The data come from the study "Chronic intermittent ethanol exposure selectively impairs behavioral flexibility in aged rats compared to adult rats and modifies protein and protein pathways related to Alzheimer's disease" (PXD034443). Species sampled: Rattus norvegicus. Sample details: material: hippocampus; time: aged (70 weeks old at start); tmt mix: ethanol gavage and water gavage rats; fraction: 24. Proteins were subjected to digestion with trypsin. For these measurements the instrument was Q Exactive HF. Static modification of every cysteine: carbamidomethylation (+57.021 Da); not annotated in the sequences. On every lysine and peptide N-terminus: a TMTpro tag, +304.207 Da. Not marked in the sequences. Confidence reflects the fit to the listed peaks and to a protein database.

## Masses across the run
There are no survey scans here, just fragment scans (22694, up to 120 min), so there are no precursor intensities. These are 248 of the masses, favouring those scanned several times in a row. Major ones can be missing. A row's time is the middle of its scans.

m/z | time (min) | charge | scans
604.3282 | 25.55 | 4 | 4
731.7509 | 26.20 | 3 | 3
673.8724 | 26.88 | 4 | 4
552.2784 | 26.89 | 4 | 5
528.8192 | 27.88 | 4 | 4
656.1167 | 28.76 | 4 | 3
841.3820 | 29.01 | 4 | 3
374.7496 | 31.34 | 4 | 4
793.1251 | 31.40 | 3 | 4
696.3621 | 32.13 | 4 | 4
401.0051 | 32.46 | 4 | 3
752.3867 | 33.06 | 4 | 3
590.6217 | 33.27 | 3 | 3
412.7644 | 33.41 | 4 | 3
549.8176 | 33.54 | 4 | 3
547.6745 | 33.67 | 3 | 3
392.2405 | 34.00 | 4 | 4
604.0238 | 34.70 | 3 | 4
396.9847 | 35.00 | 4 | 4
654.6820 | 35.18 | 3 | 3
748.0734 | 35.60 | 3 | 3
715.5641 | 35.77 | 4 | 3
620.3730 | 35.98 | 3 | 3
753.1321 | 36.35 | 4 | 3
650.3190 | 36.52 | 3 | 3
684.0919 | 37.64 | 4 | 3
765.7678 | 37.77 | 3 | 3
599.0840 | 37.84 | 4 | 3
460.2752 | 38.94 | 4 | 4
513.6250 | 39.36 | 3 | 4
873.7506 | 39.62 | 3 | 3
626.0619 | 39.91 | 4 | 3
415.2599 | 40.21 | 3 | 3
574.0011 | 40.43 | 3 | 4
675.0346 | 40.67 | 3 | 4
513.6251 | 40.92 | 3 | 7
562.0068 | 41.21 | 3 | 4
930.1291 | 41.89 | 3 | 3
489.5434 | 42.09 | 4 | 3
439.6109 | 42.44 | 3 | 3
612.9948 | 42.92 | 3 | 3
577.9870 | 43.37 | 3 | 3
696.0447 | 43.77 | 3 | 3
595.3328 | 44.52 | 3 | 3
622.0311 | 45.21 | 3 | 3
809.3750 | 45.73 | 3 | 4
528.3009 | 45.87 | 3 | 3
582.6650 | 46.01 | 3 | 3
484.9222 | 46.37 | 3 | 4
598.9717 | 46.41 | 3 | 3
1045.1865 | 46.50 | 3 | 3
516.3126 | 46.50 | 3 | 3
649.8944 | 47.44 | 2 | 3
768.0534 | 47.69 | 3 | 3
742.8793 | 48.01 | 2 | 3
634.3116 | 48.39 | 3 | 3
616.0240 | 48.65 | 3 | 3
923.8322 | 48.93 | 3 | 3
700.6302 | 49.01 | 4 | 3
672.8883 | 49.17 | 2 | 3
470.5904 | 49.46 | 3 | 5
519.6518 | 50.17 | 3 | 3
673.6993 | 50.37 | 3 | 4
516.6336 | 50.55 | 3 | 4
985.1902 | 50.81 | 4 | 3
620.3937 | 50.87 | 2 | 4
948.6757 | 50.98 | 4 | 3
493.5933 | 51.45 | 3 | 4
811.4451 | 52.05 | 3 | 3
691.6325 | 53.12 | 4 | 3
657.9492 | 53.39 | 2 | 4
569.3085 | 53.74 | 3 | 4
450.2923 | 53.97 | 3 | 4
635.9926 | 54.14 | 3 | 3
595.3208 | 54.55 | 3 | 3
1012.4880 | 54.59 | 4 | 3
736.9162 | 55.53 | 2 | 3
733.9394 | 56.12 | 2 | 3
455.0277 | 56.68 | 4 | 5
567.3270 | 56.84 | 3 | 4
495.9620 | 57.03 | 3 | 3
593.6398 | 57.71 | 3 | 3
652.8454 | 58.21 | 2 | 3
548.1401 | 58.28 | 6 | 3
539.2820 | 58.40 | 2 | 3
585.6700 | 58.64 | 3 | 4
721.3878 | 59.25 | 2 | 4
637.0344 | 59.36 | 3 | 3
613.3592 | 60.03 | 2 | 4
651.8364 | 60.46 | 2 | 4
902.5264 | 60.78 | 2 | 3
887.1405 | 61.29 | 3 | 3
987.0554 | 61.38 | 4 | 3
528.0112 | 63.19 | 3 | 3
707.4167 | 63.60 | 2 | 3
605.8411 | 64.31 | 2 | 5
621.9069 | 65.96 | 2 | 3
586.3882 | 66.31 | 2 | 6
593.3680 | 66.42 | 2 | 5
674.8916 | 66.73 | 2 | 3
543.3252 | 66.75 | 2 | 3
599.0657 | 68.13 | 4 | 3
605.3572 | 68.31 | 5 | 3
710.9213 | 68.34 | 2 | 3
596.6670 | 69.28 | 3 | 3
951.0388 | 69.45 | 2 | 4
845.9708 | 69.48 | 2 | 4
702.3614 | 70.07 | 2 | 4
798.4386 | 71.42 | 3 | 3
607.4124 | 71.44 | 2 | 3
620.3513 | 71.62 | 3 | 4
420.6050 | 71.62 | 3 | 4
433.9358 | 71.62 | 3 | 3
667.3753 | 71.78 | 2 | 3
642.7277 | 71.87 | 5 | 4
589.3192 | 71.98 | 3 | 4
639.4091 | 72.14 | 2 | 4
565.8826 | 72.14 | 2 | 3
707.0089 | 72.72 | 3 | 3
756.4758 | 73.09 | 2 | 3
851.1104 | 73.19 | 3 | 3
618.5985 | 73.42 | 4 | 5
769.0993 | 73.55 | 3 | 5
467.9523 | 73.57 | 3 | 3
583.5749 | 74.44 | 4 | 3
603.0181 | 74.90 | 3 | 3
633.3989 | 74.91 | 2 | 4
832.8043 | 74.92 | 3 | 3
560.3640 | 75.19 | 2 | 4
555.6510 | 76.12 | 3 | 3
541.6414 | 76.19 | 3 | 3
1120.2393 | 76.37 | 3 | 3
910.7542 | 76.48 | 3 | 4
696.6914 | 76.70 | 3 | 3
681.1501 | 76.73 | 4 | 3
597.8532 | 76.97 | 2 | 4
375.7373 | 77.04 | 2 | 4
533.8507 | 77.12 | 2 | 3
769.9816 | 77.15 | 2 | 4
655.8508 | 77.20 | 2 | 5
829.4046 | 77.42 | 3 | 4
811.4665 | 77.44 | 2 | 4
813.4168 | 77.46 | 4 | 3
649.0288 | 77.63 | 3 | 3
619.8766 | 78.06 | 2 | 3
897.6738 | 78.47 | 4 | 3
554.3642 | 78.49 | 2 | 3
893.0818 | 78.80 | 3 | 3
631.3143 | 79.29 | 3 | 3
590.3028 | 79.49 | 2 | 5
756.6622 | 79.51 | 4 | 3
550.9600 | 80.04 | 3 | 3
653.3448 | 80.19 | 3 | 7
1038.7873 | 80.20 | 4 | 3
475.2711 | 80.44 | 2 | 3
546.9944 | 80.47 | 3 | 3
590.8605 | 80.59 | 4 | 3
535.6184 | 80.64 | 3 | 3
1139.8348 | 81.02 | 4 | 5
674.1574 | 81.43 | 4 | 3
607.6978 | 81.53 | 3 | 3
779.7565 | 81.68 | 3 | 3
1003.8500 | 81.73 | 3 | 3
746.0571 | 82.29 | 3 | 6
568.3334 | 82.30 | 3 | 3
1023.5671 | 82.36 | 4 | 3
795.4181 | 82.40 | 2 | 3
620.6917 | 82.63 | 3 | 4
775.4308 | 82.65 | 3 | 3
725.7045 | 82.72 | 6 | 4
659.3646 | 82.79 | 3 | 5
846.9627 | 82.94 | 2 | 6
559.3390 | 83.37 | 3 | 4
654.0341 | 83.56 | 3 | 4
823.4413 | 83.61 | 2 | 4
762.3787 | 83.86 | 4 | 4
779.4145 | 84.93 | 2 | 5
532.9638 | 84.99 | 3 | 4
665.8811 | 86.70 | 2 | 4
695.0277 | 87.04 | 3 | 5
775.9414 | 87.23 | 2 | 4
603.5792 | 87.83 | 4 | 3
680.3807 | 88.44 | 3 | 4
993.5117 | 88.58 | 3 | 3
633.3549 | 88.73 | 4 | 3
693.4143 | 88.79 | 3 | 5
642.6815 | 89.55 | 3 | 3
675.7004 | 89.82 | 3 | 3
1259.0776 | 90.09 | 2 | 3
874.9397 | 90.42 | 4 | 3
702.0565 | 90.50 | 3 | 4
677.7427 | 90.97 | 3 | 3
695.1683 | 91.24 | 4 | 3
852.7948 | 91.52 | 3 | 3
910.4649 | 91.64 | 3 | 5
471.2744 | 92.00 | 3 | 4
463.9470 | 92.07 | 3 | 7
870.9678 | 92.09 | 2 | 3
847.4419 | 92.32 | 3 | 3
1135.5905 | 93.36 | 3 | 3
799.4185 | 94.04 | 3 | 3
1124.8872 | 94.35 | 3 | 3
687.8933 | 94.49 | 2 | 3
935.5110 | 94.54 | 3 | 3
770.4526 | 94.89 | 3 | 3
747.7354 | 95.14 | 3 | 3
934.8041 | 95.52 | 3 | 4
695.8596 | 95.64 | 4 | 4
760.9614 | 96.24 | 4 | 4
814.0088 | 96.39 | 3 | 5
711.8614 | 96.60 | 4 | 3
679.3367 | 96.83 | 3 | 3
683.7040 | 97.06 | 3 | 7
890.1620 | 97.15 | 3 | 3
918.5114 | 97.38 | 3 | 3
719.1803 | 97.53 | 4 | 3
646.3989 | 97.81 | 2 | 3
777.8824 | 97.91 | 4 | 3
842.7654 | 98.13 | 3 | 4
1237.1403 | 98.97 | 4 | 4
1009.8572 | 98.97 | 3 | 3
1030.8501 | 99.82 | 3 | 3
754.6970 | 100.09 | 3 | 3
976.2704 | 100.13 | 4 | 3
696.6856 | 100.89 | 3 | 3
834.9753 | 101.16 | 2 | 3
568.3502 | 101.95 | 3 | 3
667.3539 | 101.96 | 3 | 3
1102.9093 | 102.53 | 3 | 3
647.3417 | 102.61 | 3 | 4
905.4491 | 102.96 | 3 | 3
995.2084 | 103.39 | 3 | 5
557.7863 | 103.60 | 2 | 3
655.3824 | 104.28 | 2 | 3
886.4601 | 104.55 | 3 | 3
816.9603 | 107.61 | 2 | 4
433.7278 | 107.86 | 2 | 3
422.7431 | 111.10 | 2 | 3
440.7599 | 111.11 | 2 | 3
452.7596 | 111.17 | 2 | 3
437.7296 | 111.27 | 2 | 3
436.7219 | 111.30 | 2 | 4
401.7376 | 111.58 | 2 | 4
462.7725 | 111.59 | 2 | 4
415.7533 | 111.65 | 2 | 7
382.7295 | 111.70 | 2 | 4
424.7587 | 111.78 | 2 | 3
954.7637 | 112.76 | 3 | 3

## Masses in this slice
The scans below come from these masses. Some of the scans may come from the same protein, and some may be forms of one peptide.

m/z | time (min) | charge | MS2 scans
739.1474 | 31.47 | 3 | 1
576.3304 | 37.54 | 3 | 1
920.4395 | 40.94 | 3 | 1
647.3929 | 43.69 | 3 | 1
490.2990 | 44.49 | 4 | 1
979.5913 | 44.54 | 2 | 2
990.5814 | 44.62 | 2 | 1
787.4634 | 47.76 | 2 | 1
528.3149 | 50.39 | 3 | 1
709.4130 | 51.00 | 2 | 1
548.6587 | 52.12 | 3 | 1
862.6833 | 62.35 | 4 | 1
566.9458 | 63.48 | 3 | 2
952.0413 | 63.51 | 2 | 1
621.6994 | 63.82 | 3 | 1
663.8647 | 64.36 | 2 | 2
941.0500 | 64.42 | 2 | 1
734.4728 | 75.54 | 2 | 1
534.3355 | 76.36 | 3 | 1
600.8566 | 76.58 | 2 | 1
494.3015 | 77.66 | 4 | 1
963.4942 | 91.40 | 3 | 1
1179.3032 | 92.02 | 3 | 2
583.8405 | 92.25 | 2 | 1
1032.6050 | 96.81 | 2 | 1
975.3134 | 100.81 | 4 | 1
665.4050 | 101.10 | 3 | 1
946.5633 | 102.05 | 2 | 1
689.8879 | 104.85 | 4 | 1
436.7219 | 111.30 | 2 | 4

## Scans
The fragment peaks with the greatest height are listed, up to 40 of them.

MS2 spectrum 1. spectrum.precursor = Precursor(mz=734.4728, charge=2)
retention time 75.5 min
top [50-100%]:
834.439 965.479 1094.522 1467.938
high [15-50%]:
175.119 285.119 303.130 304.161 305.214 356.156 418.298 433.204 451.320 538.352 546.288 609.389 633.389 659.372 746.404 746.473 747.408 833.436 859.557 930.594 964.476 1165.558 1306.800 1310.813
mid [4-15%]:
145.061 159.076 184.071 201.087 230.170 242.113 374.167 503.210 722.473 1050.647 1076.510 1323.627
Peak labels: y1 = 451.320, y2 = 538.352, y3 = 609.389, y4 = 722.473, y7 = 1050.647, b1 = 418.298, b3 = 633.389, b4 = 746.473, b5 = 859.557, b6 = 930.594, precursor = 1467.938, intact tag = 305.214
Possible sequences:
* LTNLLASK (99%)
Source protein: Tetratricopeptide repeat protein 5 (Ttc5, Q5BK48)

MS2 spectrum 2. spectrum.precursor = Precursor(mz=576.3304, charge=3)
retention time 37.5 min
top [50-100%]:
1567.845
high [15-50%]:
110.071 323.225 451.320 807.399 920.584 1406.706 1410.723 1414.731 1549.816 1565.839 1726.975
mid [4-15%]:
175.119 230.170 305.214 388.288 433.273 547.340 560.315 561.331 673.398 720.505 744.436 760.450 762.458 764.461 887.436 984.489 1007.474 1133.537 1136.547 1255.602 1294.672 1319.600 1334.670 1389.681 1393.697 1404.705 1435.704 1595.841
Peak labels: y1 = 451.320, y3 = 720.505, y5 = 920.584, b1 = 433.273, b2 = 561.331, b4 = 807.399, b6 = 1007.474, precursor = 1726.975, intact tag = 305.214
Possible sequences:
* QQMDAELRK (90%)
Source protein: Voltage-dependent P/Q-type calcium channel subunit alpha-1A (Cacna1a, P54282)

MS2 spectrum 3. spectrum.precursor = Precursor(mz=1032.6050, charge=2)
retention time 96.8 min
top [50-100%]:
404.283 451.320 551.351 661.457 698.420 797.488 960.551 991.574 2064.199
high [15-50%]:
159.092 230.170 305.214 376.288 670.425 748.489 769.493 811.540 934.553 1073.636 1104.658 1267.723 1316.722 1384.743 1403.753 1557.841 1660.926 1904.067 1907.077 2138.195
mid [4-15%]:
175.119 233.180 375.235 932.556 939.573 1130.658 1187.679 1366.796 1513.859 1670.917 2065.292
Peak labels: y1 = 451.320, y3 = 661.457, y4 = 748.489, y6 = 934.553, y7 = 991.574, y8 = 1104.658, y9 = 1267.723, y10 = 1366.796, y11 = 1513.859, y12 = 1660.926, b1 = 404.283, b2 = 551.351, b3 = 698.420, b4 = 797.488, b5 = 960.551, b6 = 1073.636, b7 = 1130.658, b8 = 1187.679, b9 = 1316.722, b10 = 1403.753, a1 = 376.288, a3 = 670.425, a4 = 769.493, a5 = 932.556, precursor = 2064.199, intact tag = 305.214
Possible sequences:
* VFFVYIGGESPLK (99%)
Source protein: Protein disulfide-isomerase TMX3 (Tmx3, M0R402)

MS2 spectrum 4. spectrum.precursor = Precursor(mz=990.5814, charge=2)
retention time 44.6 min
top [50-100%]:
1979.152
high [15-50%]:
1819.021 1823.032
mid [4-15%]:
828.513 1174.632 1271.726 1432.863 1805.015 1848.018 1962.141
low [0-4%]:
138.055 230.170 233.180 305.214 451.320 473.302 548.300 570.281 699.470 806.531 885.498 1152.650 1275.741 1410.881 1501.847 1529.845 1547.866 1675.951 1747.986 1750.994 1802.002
Peak labels: y1 = 451.320, y4 = 806.531, y7 = 1432.863, b2 = 548.300, b5 = 1174.632, b8 = 1529.845, a8 = 1501.847, intact tag = 305.214
Possible sequences:
* QDGKDEIIK + a sodium ion in place of a proton (+21.982 Da) (site open) (40%)
Source protein: Cytoplasmic FMR1-interacting protein (Cyfip2, D3ZX82), if the peptide is right

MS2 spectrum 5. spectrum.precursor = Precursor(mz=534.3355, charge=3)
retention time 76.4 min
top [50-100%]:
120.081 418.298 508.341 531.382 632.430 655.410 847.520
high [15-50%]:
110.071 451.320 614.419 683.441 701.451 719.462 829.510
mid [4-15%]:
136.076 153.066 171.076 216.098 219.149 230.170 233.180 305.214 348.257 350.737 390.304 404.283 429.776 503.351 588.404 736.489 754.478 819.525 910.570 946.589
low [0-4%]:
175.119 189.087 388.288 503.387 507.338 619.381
Peak labels: y1 = 451.320, y2 = 508.341, y3 = 655.410, y4 = 754.478, b1 = 418.298, b2 = 531.382, b3 = 632.430, b4 = 719.462, b5 = 847.520, b6 = 946.589, b3-H2O = 614.419, b4-H2O = 701.451, b5-H2O = 829.510, a1 = 390.304, a2 = 503.387, a5 = 819.525, internal TS-H2O = 171.076, internal TS = 189.087, internal SQ = 216.098, immonium F = 120.081, intact tag = 305.214
Possible sequences:
* LITSQVFGK (99%)
Source protein: RCR-type E3 ubiquitin transferase (Mycbp2, A0A8I6A2N3)

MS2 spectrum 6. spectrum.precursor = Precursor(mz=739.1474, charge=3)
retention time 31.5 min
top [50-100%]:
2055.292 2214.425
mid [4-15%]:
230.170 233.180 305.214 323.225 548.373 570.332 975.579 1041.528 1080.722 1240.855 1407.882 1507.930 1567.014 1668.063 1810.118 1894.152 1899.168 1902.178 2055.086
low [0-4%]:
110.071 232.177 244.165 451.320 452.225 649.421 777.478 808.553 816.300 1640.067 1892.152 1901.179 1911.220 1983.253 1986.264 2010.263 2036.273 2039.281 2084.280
Peak labels: y1 = 451.320, y2 = 548.373, y3 = 649.421, y5 = 777.478, y7 = 975.579, y8 = 1407.882, b2 = 808.553, b3 = 1240.855, b7 = 1567.014, b8 = 1668.063, a8 = 1640.067, intact tag = 305.214
Possible sequences:
* AKKPTGATPK (99%)
Source protein: Histone H1.5 (H1-5, D3ZBN0)

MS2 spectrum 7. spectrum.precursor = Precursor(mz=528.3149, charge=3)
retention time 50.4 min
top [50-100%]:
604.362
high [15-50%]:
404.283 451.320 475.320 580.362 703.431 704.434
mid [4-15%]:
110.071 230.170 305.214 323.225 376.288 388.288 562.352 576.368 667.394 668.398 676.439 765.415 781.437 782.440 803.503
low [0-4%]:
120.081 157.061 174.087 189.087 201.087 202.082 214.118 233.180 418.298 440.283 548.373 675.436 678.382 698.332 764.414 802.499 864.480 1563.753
Peak labels: y1 = 451.320, y2 = 580.362, y3 = 667.394, y4 = 781.437, b1 = 404.283, b2 = 475.320, b3 = 604.362, b4 = 703.431, b5 = 802.499, y2-H2O = 562.352, y4-NH3 = 764.414, a1 = 376.288, a3 = 576.368, a4 = 675.436, internal NS-CO = 174.087, internal AE = 201.087, internal NS = 202.082, internal VN = 214.118, intact tag = 305.214
Possible sequences:
* VAEVVNSEK (99%)
Source protein: Dedicator of cytokinesis 10 (Dock10, A0ABK0KZN9)

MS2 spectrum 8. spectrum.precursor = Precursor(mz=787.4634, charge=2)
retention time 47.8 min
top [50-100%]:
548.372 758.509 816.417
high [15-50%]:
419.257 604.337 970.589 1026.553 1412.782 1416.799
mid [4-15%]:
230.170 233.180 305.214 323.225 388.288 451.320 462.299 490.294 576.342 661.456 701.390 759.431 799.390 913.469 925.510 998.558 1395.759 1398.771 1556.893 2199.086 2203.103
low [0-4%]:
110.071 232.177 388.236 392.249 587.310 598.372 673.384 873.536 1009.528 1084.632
Peak labels: y1 = 451.320, y2 = 548.372, y3 = 661.456, y4 = 758.509, y5 = 873.536, y6 = 970.589, y7 = 1084.632, b1 = 419.257, b2 = 490.294, b3 = 604.337, b4 = 701.390, b5 = 816.417, b6 = 913.469, b7 = 1026.553, b3-NH3 = 587.310, b5-NH3 = 799.390, b7-NH3 = 1009.528, a2 = 462.299, a3 = 576.342, a7 = 998.558, intact tag = 305.214
Possible sequences:
* NANPDPLPK (99%)
Source protein: Voltage-dependent P/Q-type calcium channel subunit alpha-1A (Cacna1a, P54282)

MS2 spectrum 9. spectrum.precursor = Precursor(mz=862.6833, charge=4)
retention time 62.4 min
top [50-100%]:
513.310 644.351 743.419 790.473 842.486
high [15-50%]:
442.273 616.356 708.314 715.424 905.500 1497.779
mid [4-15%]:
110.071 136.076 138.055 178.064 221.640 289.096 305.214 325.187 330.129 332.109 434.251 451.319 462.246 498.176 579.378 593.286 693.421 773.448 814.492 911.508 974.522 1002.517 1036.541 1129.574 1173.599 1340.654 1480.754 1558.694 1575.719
Peak labels: y1 = 451.319, y2 = 579.378, y3 = 693.421, y4 = 790.473, y5 = 905.500, y6 = 1036.541, y7 = 1173.599, y10 = 1497.779, b1 = 442.273, b1++ = 221.640, b2 = 513.310, b3 = 644.351, b4 = 743.419, b5 = 842.486, b6 = 1002.517, b11 = 1575.719, y4-NH3 = 773.448, y10-NH3 = 1480.754, b11-NH3 = 1558.694, a3 = 616.356, a4 = 715.424, a5 = 814.492, a6 = 974.522, internal CQ = 289.096, internal PLN = 325.187, internal DDV = 330.129, internal TDD = 332.109, internal PLNH = 462.246, internal NHMD = 498.176, internal PLNHM = 593.286, internal PLNHMD = 708.314, immonium H = 110.071, immonium Y = 136.076, intact tag = 305.214
Possible sequences:
* HAMVVCQNTDDVYIPLNHMDPNQK (99%)
Source protein: 2-oxoadipate dehydrogenase complex component E1 (Dhtkd1, Q4KLP0)

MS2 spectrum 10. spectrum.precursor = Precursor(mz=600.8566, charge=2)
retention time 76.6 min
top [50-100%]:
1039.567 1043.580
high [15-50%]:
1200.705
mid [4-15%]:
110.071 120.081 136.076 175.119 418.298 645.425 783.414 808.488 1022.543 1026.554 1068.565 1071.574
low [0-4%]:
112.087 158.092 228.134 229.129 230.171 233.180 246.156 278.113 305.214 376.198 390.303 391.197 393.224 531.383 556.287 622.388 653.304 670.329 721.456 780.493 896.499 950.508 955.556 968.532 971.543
Peak labels: y1 = 175.119, y2 = 246.156, y3 = 393.224, y4 = 556.287, y5 = 670.329, y6 = 783.414, b1 = 418.298, b2 = 531.383, b3 = 645.425, b4 = 808.488, b5 = 955.556, y1-NH3 = 158.092, y2-NH3 = 229.129, y3-NH3 = 376.198, y5-NH3 = 653.304, a1 = 390.303, a4 = 780.493, precursor = 1200.705, internal LNY = 391.197, immonium R-NH3 = 112.087, immonium F = 120.081, immonium Y = 136.076, intact tag = 305.214
Possible sequences:
* LLNYFAR (90%)

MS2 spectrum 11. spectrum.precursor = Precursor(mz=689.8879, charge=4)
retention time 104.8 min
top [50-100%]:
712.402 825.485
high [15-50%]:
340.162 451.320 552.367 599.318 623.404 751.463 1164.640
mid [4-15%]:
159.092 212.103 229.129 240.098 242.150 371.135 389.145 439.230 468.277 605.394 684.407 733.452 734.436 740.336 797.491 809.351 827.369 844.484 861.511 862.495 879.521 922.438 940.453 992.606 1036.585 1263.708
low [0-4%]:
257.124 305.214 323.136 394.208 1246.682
Peak labels: y1 = 451.320, y2 = 552.367, y3 = 623.404, y4 = 751.463, y5 = 879.521, y6 = 992.606, b1 = 468.277, b2 = 599.318, b3 = 712.402, b4 = 825.485, b6 = 1036.585, b7 = 1164.640, b8 = 1263.708, y3-H2O = 605.394, y4-H2O = 733.452, y4-NH3 = 734.436, y5-H2O = 861.511, y5-NH3 = 862.495, b8-NH3 = 1246.682, a3 = 684.407, a4 = 797.491, internal PN = 212.103, internal QQ-CO = 229.129, internal IQ = 242.150, internal QQ = 257.124, internal PNQ = 340.162, internal WDS-H2O = 371.135, internal WDS = 389.145, internal PNQV = 439.230, internal PNQVWD = 740.336, immonium W = 159.092, intact tag = 305.214
Possible sequences:
* YMLLPNQVWDSIIQQATK (99%)
Source protein: Exportin-1 (Xpo1, Q80U96)

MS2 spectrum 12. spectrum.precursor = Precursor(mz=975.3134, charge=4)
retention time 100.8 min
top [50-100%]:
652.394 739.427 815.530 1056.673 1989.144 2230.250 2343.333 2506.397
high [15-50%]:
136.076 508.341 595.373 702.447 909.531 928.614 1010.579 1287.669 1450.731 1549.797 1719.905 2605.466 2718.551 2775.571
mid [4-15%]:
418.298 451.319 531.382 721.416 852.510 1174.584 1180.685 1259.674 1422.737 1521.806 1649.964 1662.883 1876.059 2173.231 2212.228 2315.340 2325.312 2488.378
Peak labels: y1 = 451.319, y2 = 508.341, y3 = 595.373, y4 = 652.394, y5 = 739.427, y6 = 852.510, y7 = 909.531, y8 = 1010.579, y10 = 1180.685, b1 = 418.298, b2 = 531.382, b4 = 702.447, b5 = 815.530, b6 = 928.614, b7 = 1056.673, b12 = 1649.964, b14 = 1876.059, b15 = 1989.144, b17 = 2173.231, b18 = 2230.250, b19 = 2343.333, b20 = 2506.397, b21 = 2605.466, b22 = 2718.551, b23 = 2775.571, y5-H2O = 721.416, b18-H2O = 2212.228, b19-H2O = 2325.312, b20-H2O = 2488.378, a19 = 2315.340, immonium Y = 136.076
Possible sequences:
* ILGNLLQPPNERPELPSGIYVLGLTGISGSGK (99%)
Source protein: Bifunctional coenzyme A synthase (Coasy, Q5XIA5)

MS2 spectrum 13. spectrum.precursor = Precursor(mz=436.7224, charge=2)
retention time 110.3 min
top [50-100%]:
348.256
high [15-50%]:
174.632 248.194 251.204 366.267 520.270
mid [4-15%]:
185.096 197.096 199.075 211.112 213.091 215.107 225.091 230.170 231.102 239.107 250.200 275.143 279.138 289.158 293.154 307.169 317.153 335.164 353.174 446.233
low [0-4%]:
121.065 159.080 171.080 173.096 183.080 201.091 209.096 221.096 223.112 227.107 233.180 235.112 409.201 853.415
Peak labels: none
Possible sequences: no confident match

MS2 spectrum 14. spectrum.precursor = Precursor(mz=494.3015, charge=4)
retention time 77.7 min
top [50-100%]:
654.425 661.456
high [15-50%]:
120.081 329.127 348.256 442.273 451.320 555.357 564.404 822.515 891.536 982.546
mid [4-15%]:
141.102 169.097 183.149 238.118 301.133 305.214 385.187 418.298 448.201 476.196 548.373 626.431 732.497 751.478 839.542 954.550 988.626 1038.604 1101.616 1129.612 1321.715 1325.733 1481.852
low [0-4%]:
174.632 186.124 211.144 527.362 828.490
Peak labels: y1 = 451.320, y2 = 564.404, y3 = 661.456, y4 = 732.497, b1 = 442.273, b2 = 555.357, b3 = 654.425, b4 = 751.478, b5 = 822.515, b6 = 982.546, b7 = 1129.612, a2 = 527.362, a3 = 626.431, a6 = 954.550, a7 = 1101.616, internal PA-CO = 141.102, internal PA = 169.097, internal PL-CO = 183.149, internal PL = 211.144, internal PAC = 329.127, internal PACF = 476.196, immonium F = 120.081, intact tag = 305.214
Possible sequences:
* HIVPACFLAPLK (99%)
Source protein: Exportin-T (Xpot, A0A8I5ZT11)

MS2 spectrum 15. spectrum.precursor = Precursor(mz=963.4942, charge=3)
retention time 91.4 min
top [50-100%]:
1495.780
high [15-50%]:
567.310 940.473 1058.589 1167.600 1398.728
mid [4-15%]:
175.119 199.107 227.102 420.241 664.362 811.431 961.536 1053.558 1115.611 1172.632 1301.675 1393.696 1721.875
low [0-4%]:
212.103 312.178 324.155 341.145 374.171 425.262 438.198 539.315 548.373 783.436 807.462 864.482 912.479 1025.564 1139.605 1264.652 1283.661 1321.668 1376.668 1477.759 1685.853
Peak labels: y1 = 175.119, y2 = 312.178, y3 = 425.262, y6 = 807.462, y7 = 864.482, y8 = 961.536, y9 = 1058.589, y10 = 1115.611, y11 = 1172.632, y12 = 1301.675, y13 = 1398.728, y14 = 1495.780, y16 = 1721.875, b1 = 420.241, b2 = 567.310, b3 = 664.362, b4 = 811.431, b5 = 940.473, b6 = 1053.558, b7 = 1167.600, b8 = 1264.652, b9 = 1393.696, y12-H2O = 1283.661, y14-H2O = 1477.759, b9-NH3 = 1376.668, a2 = 539.315, a4 = 783.436, a5 = 912.479, a6 = 1025.564, a7 = 1139.605, internal PE-CO = 199.107, internal NP = 212.103, internal PE = 227.102, internal PEP = 324.155, internal NPE = 341.145, internal PFE = 374.171, internal NPEP = 438.198
Possible sequences:
* DFPFELNPEPPEGGPPGPWVLHR (99%)
Source protein: N-terminal kinase-like protein (Scyl1, Q5M9F8)

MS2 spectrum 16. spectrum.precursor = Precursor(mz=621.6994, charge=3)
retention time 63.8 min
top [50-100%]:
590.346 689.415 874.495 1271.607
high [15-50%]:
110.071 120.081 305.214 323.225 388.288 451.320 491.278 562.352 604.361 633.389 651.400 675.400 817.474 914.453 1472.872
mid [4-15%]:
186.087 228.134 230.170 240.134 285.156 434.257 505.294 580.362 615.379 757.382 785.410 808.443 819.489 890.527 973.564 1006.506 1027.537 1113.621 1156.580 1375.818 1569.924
Peak labels: y1 = 451.320, y2 = 580.362, y3 = 651.400, y5 = 819.489, y6 = 890.527, b1 = 434.257, b2 = 491.278, b3 = 590.346, b4 = 689.415, b5 = 817.474, b6 = 874.495, b7 = 973.564, b9 = 1113.621, y3-H2O = 633.389, a3 = 562.352, internal QG = 186.087, internal VQ = 228.134, internal VAS[Dehydrated] = 240.134, internal VQG = 285.156, intact tag = 305.214
Possible sequences:
* EGVVQGVAS[Dehydrated]VAEK (80%)
* EGVVQGVASVAE[Dehydrated]K (5%)
Positional isomers that this scan does not fully resolve.
Source protein: Beta-synuclein (Sncb, Q63754)

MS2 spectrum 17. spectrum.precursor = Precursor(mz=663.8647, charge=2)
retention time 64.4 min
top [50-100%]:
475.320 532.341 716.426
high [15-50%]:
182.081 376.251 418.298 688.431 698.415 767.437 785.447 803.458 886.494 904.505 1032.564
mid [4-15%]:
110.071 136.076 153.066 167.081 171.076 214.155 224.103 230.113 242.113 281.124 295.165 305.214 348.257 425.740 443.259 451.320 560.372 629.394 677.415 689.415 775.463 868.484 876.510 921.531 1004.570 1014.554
Peak labels: y1 = 182.081, y2 = 295.165, b1 = 376.251, b2 = 475.320, b3 = 532.341, b4 = 629.394, b5 = 716.426, b6 = 803.458, b7 = 904.505, b8 = 1032.564, b5-H2O = 698.415, b6-H2O = 785.447, b7-H2O = 886.494, b8-H2O = 1014.554, a1 = 348.257, a5 = 688.431, a6 = 775.463, a7 = 876.510, a8 = 1004.570, internal GPS-H2O = 224.103, internal TQ = 230.113, internal GPS = 242.113, immonium Y = 136.076, intact tag = 305.214
Possible sequences:
* AVGPSSTQLY (99%)
Source protein: Cytoplasmic FMR1-interacting protein (Cyfip2, D3ZX82)

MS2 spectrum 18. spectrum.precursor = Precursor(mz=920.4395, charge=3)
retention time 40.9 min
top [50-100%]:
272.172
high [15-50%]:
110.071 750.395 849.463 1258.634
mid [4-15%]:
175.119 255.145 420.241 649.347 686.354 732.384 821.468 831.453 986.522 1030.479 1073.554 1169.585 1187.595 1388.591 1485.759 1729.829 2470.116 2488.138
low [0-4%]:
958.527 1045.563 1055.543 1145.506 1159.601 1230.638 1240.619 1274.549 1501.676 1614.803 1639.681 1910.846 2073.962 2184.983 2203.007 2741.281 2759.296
Peak labels: y1 = 175.119, y2 = 272.172, y9 = 1030.479, y10 = 1145.506, y11 = 1274.549, y12 = 1388.591, y13 = 1501.676, y17 = 1910.846, b1 = 420.241, b3 = 649.347, b4 = 750.395, b5 = 849.463, b6 = 986.522, b7 = 1073.554, b8 = 1187.595, b9 = 1258.634, b11 = 1485.759, b12 = 1614.803, b13 = 1729.829, b16 = 2073.962, b17 = 2203.007, b20 = 2488.138, y2-NH3 = 255.145, b4-H2O = 732.384, b5-H2O = 831.453, b7-H2O = 1055.543, b8-H2O = 1169.585, b9-H2O = 1240.619, b17-H2O = 2184.983, b20-H2O = 2470.116, a5 = 821.468, a6 = 958.527, a7 = 1045.563, a8 = 1159.601, a9 = 1230.638, precursor = 2759.296, immonium H = 110.071
Possible sequences:
* DTQTVHSNALNEDTQDELGDPR (99%)
Source protein: Alpha-2-macroglobulin receptor-associated protein (Lrpap1, Q99068)

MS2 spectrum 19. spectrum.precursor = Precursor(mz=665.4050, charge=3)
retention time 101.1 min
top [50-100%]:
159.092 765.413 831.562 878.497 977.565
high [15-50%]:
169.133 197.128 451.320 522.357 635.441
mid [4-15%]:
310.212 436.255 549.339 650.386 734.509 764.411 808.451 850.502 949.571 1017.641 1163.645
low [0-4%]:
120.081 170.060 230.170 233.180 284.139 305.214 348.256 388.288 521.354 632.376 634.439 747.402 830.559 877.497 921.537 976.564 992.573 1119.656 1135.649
Peak labels: y1 = 451.320, y2 = 522.357, y3 = 635.441, y4 = 734.509, y5 = 831.562, y6 = 1017.641, b1 = 436.255, b2 = 549.339, b3 = 650.386, b4 = 765.413, b5 = 878.497, b6 = 977.565, b7 = 1163.645, b3-H2O = 632.376, b4-H2O = 747.402, a5 = 850.502, a6 = 949.571, a7 = 1135.649, internal PV-CO = 169.133, internal PV = 197.128, internal WP = 284.139, internal PVI = 310.212, immonium W = 159.092, intact tag = 305.214
Possible sequences:
* MLTDIVWPVIAK (99%)
Source protein: Bifunctional coenzyme A synthase (Coasy, Q5XIA5)

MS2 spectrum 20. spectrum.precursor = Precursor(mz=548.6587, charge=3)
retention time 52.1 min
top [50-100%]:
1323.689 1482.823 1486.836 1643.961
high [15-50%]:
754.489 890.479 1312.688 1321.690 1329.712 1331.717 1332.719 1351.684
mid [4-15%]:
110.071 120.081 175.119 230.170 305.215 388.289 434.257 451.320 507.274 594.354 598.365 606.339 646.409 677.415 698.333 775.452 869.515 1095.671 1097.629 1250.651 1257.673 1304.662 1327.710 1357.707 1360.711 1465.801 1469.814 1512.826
Peak labels: y1 = 175.119, y3 = 754.489, y4 = 869.515, y6 = 1097.629, b1 = 434.257, b3 = 646.409, b4 = 775.452, b5 = 890.479, precursor = 1643.961, immonium F = 120.081, intact tag = 305.215
Possible sequences:
* EIVEDFKR (99%)
Source protein: Phospholipid-transporting ATPase (Atp8a2, A0A8I5ZQP3)

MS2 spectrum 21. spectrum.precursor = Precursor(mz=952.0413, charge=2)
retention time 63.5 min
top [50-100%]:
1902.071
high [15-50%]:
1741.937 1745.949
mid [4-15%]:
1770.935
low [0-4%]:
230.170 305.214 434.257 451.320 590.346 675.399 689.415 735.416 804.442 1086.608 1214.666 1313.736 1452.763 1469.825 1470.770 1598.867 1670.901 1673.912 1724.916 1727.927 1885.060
Peak labels: y1 = 451.320, y8 = 1086.608, y9 = 1214.666, y10 = 1313.736, y12 = 1469.825, y12++ = 735.416, b1 = 434.257, b3 = 590.346, b4 = 689.415, b12 = 1452.763, intact tag = 305.214
Possible sequences:
* EGVVQGVASVAEK with a sodium ion in place of a proton (+21.982 Da); the site is not settled (40%)
Source protein: Beta-synuclein (Sncb, Q63754), if the peptide is right

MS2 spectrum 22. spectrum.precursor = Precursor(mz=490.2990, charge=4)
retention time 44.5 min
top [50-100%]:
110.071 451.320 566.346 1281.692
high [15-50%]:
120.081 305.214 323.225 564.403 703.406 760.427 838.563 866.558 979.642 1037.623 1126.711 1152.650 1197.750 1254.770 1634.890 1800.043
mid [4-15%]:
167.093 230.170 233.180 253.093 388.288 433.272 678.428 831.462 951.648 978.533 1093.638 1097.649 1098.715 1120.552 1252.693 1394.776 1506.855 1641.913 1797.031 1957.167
Peak labels: y1 = 451.320, y2 = 564.403, b1 = 433.272, b4 = 1037.623, b5 = 1152.650, b6 = 1281.692, b7 = 1394.776, intact tag = 305.214
Possible sequences:
* QDGKDEIIK (99%)
Source protein: Cytoplasmic FMR1-interacting protein (Cyfip2, D3ZX82)

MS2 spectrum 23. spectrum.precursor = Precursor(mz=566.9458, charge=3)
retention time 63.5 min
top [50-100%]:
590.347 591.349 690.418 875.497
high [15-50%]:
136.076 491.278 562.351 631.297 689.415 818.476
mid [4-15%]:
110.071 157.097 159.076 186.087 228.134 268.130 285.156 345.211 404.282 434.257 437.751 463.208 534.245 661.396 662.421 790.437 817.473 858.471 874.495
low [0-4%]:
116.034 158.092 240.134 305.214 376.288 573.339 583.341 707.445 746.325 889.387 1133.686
Peak labels: y4 = 463.208, y5 = 534.245, y6 = 631.297, y7 = 746.325, b1 = 404.282, b3 = 661.396, b4 = 790.437, y1-NH3 = 158.092, a1 = 376.288, immonium Y = 136.076, intact tag = 305.214
Possible sequences:
* VWAEYDPAACGR (99%)
Source protein: Voltage-dependent P/Q-type calcium channel subunit alpha-1A (Cacna1a, P54282) (or a close relative)

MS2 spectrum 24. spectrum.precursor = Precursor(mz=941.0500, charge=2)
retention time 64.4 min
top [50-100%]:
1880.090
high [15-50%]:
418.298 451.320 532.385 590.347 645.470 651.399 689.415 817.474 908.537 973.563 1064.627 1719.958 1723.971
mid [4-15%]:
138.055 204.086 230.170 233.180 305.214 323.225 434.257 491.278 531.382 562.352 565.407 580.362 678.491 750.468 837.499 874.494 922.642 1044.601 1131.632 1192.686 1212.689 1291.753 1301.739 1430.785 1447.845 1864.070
Peak labels: y1 = 451.320, y2 = 580.362, y3 = 651.399, y4 = 750.468, y5 = 837.499, y6 = 908.537, y8 = 1064.627, y9 = 1192.686, y10 = 1291.753, y12 = 1447.845, b1 = 434.257, b2 = 491.278, b3 = 590.347, b4 = 689.415, b5 = 817.474, b6 = 874.494, b7 = 973.563, b8 = 1044.601, b9 = 1131.632, b11 = 1301.739, b12 = 1430.785, b10-H2O = 1212.689, a3 = 562.352, intact tag = 305.214
Possible sequences:
* EGVVQGVASVAEK (99%)
Source protein: Beta-synuclein (Sncb, Q63754)

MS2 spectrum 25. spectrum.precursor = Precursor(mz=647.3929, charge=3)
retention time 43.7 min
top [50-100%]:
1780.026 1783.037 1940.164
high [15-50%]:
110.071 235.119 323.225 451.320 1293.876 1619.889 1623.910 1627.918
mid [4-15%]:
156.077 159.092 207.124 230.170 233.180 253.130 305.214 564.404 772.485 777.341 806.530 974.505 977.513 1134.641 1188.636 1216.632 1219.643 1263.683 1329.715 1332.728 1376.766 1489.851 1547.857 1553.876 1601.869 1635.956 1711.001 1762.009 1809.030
Peak labels: y1 = 451.320, y2 = 564.404, y4 = 806.530, b5 = 1134.641, b6 = 1263.683, b7 = 1376.766, b8 = 1489.851, precursor = 1940.164, intact tag = 305.214
Possible sequences:
* QDGKD[Dehydrated]EIIK (20%)
* QD[Dehydrated]GKDEIIK (20%)
Positional isomers that this scan does not fully resolve.
Source protein: Cytoplasmic FMR1-interacting protein (Cyfip2, D3ZX82), if the peptide is right

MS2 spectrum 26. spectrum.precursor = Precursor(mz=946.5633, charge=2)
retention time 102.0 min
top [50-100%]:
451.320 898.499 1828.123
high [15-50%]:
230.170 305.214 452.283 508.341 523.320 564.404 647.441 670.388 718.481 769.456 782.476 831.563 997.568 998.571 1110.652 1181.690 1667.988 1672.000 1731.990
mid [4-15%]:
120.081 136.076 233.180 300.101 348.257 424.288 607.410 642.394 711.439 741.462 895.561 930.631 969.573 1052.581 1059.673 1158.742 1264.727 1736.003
Peak labels: y1 = 451.320, y2 = 564.404, y3 = 711.439, y4 = 782.476, y5 = 895.561, b1 = 452.283, b2 = 523.320, b3 = 670.388, b4 = 769.456, b5 = 898.499, b6 = 997.568, b7 = 1110.652, b8 = 1181.690, y3-CH4SO = 647.441, y4-CH4SO = 718.481, y5-CH4SO = 831.563, y6-CH4SO = 930.631, y7-CH4SO = 1059.673, y8-CH4SO = 1158.742, b9-CH4SO = 1264.727, a1 = 424.288, a3 = 642.394, a4 = 741.462, a6 = 969.573, immonium F = 120.081, intact tag = 305.214, b6 iso1 = 998.571
Possible sequences:
* FAFVEVIAM[Oxidation]IK (99%)
Source protein: Cytoplasmic FMR1-interacting protein (Cyfip2, D3ZX82)

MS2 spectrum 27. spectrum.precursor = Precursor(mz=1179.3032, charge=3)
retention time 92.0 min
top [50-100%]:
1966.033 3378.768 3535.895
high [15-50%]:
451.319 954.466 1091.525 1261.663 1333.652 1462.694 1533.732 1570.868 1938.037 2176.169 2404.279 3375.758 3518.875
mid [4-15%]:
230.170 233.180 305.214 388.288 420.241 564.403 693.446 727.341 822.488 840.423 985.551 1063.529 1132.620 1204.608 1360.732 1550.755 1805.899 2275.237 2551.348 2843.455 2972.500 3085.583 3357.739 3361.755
Peak labels: y1 = 451.319, y2 = 564.403, y3 = 693.446, y4 = 822.488, y5 = 985.551, y6 = 1132.620, y7 = 1261.663, y8 = 1360.732, y10 = 1570.868, b1 = 420.241, b3 = 727.341, b4 = 840.423, b5 = 954.466, b6 = 1091.525, b7 = 1204.608, b8 = 1333.652, b9 = 1462.694, b10 = 1533.732, b11 = 1966.033, b13 = 2176.169, b14 = 2275.237, b15 = 2404.279, b16 = 2551.348, b18 = 2843.455, b19 = 2972.500, b20 = 3085.583, a6 = 1063.529, a11 = 1938.037, precursor = 3535.895, intact tag = 305.214
Possible sequences:
* DFCLNHLEEAKPLVEFYEEIK (99%)
Source protein: G protein-coupled receptor kinase (Grk2, F1LMA4)

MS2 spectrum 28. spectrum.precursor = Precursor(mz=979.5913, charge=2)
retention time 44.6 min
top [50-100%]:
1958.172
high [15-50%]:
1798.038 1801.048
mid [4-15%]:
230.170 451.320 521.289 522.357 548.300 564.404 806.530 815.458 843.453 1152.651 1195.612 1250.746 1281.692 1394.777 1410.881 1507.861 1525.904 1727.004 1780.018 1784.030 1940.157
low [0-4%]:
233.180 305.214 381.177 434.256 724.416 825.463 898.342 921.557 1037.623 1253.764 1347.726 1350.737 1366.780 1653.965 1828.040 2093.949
Same neutral mass as scan 22, at another charge and at about the same time. The peaks in common include that scan's b4, b5, b6, b7, y1 and y2.
Peak labels: y1 = 451.320, y2 = 564.404, y4 = 806.530, y5 = 921.557, y7 = 1410.881, y8 = 1525.904, b2 = 548.300, b4 = 1037.623, b5 = 1152.651, b6 = 1281.692, b7 = 1394.777, b8 = 1507.861, a7 = 1366.780, precursor = 1958.172, intact tag = 305.214
Possible sequences:
* QDGKDEIIK (99%)
Source protein: Cytoplasmic FMR1-interacting protein (Cyfip2, D3ZX82)
Further peaks fit a co-eluting peptide: ESPPQPPADDGSEEPGSETSDAK, charge 3, m/z 979.14; its peaks: b2 = 521.289, y2 = 522.357, y4 = 724.416, y5 = 825.463, b5 = 843.453, y9 = 1195.612

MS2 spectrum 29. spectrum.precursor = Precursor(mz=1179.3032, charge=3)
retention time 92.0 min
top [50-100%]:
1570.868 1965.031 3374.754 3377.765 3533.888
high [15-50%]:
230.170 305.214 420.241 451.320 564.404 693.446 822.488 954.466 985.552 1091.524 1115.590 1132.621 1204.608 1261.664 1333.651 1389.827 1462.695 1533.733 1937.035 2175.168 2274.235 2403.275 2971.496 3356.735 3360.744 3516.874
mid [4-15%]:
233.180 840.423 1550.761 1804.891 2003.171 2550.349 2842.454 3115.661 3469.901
The same precursor as scan 27 and at about the same time. Recurring here: scan 27's y1, y2, y3, y4, y5, y6, y7 and y10.
Peak labels: y1 = 451.320, y2 = 564.404, y3 = 693.446, y4 = 822.488, y5 = 985.552, y6 = 1132.621, y7 = 1261.664, y10 = 1570.868, y11 = 2003.171, b1 = 420.241, b4 = 840.423, b5 = 954.466, b6 = 1091.524, b7 = 1204.608, b8 = 1333.651, b9 = 1462.695, b10 = 1533.733, y6-NH3 = 1115.590, intact tag = 305.214
Possible sequences:
* DFCLNHLEEAKPLVEFYEEIK (99%)
Source protein: G protein-coupled receptor kinase (Grk2, F1LMA4)

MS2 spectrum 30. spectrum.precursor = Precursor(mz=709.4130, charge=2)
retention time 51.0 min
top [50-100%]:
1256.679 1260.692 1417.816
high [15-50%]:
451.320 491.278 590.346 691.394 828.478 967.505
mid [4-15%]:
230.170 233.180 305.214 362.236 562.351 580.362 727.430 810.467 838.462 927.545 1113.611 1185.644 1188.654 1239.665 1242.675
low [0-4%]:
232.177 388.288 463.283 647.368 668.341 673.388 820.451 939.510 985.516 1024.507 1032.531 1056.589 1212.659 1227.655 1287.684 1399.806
Peak labels: y1 = 451.320, y2 = 580.362, y3 = 727.430, y4 = 828.478, y5 = 927.545, y6 = 1056.589, b1 = 362.236, b2 = 491.278, b3 = 590.346, b4 = 691.394, b5 = 838.462, b6 = 967.505, y4-H2O = 810.467, b4-H2O = 673.388, b5-H2O = 820.451, a2 = 463.283, a3 = 562.351, a6 = 939.510, precursor = 1417.816, intact tag = 305.214
Possible sequences:
* GEVTFEK (99%)
Source protein: G protein-coupled receptor kinase (Grk2, F1LMA4)

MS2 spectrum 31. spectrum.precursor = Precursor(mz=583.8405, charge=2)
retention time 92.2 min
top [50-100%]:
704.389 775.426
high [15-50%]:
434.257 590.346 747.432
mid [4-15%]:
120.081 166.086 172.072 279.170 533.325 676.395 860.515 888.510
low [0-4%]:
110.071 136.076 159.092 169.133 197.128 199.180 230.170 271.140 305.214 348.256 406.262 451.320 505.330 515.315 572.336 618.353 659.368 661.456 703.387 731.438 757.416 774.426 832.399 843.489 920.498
Peak labels: y1 = 166.086, y2 = 279.170, b1 = 434.257, b2 = 533.325, b3 = 590.346, b4 = 704.389, b5 = 775.426, b6 = 888.510, b2-H2O = 515.315, b3-H2O = 572.336, b5-H2O = 757.416, a1 = 406.262, a2 = 505.330, a4 = 676.395, a5 = 747.432, a6 = 860.515, internal GN = 172.072, internal VGN = 271.140, immonium F = 120.081, intact tag = 305.214
Possible sequences:
* EVGNAILF (99%)
Source protein: Cytoplasmic FMR1-interacting protein (Cyfip2, D3ZX82)

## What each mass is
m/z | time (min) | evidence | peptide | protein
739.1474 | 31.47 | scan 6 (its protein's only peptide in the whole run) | AKKPTGATPK | H1-5 (rests on one peptide)
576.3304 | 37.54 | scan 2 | QQMDAELRK | Cacna1a
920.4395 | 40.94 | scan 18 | DTQTVHSNALNEDTQDELGDPR | Lrpap1
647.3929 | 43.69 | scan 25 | QDGKD[Dehydrated]EIIK (only a guess) | Cyfip2, if the peptide is right
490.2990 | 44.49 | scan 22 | QDGKDEIIK | Cyfip2
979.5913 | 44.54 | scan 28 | QDGKDEIIK | Cyfip2
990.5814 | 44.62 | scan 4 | QDGKDEIIK and a sodium ion in place of a proton (+21.982 Da), position not fixed by the fragments (only a guess) | Cyfip2, if the peptide is right
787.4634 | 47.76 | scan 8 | NANPDPLPK | Cacna1a
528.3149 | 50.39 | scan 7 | VAEVVNSEK | Dock10
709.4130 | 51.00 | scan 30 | GEVTFEK | Grk2
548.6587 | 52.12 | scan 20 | EIVEDFKR | Atp8a2
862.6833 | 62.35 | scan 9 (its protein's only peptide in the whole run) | HAMVVCQNTDDVYIPLNHMDPNQK | Dhtkd1 (rests on one peptide)
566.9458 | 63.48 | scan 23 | VWAEYDPAACGR | Cacna1a (or a close relative)
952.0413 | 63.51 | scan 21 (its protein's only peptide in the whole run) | EGVVQGVASVAEK with a sodium ion in place of a proton (+21.982 Da) (unlocalised) (only a guess) | Sncb, if the peptide is right (rests on one peptide)
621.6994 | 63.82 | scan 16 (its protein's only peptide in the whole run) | EGVVQGVAS[Dehydrated]VAEK (site uncertain) | Sncb (rests on one peptide)
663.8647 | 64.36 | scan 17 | AVGPSSTQLY | Cyfip2
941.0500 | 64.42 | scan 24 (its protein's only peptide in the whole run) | EGVVQGVASVAEK | Sncb (rests on one peptide)
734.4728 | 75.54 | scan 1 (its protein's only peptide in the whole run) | LTNLLASK | Ttc5 (rests on one peptide)
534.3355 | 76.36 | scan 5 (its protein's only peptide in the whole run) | LITSQVFGK | Mycbp2 (rests on one peptide)
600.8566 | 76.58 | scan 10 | LLNYFAR | -
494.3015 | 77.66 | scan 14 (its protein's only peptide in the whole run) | HIVPACFLAPLK | Xpot (rests on one peptide)
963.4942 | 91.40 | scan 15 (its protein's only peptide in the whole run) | DFPFELNPEPPEGGPPGPWVLHR | Scyl1 (rests on one peptide)
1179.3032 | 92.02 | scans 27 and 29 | DFCLNHLEEAKPLVEFYEEIK | Grk2
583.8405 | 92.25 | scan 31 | EVGNAILF | Cyfip2
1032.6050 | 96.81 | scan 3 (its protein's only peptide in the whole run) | VFFVYIGGESPLK | Tmx3 (rests on one peptide)
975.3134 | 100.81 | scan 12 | ILGNLLQPPNERPELPSGIYVLGLTGISGSGK | Coasy
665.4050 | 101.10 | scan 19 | MLTDIVWPVIAK | Coasy
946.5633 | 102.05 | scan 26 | FAFVEVIAM[Oxidation]IK | Cyfip2
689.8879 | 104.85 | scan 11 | YMLLPNQVWDSIIQQATK | Xpo1
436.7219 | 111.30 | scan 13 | unknown | -

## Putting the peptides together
- Scans 2, 8 and 23: 3 peptides of Voltage-dependent P/Q-type calcium channel subunit alpha-1A (Cacna1a, P54282). These scans cover residues 1140-1148, 1786-1797 and 1868-1876 of its 2212 residues. 1 of the peptides could also come from a close relative.
- Scans 12 and 19: 2 peptides of Bifunctional coenzyme A synthase (Coasy, Q5XIA5). These scans cover residues 339-370 and 438-449 of its 563 residues.
- Scans 17, 22, 26, 28 and 31: 4 peptides of Cytoplasmic FMR1-interacting protein (Cyfip2, D3ZX82). These scans cover residues 472-482, 574-583, 1022-1029 and 1212-1220 of its 1277 residues. Scans 4 and 25 may belong here too.
- Scans 27, 29 and 30: 2 peptides of G protein-coupled receptor kinase (Grk2, F1LMA4). These scans cover residues 51-57 and 70-90 of its 707 residues.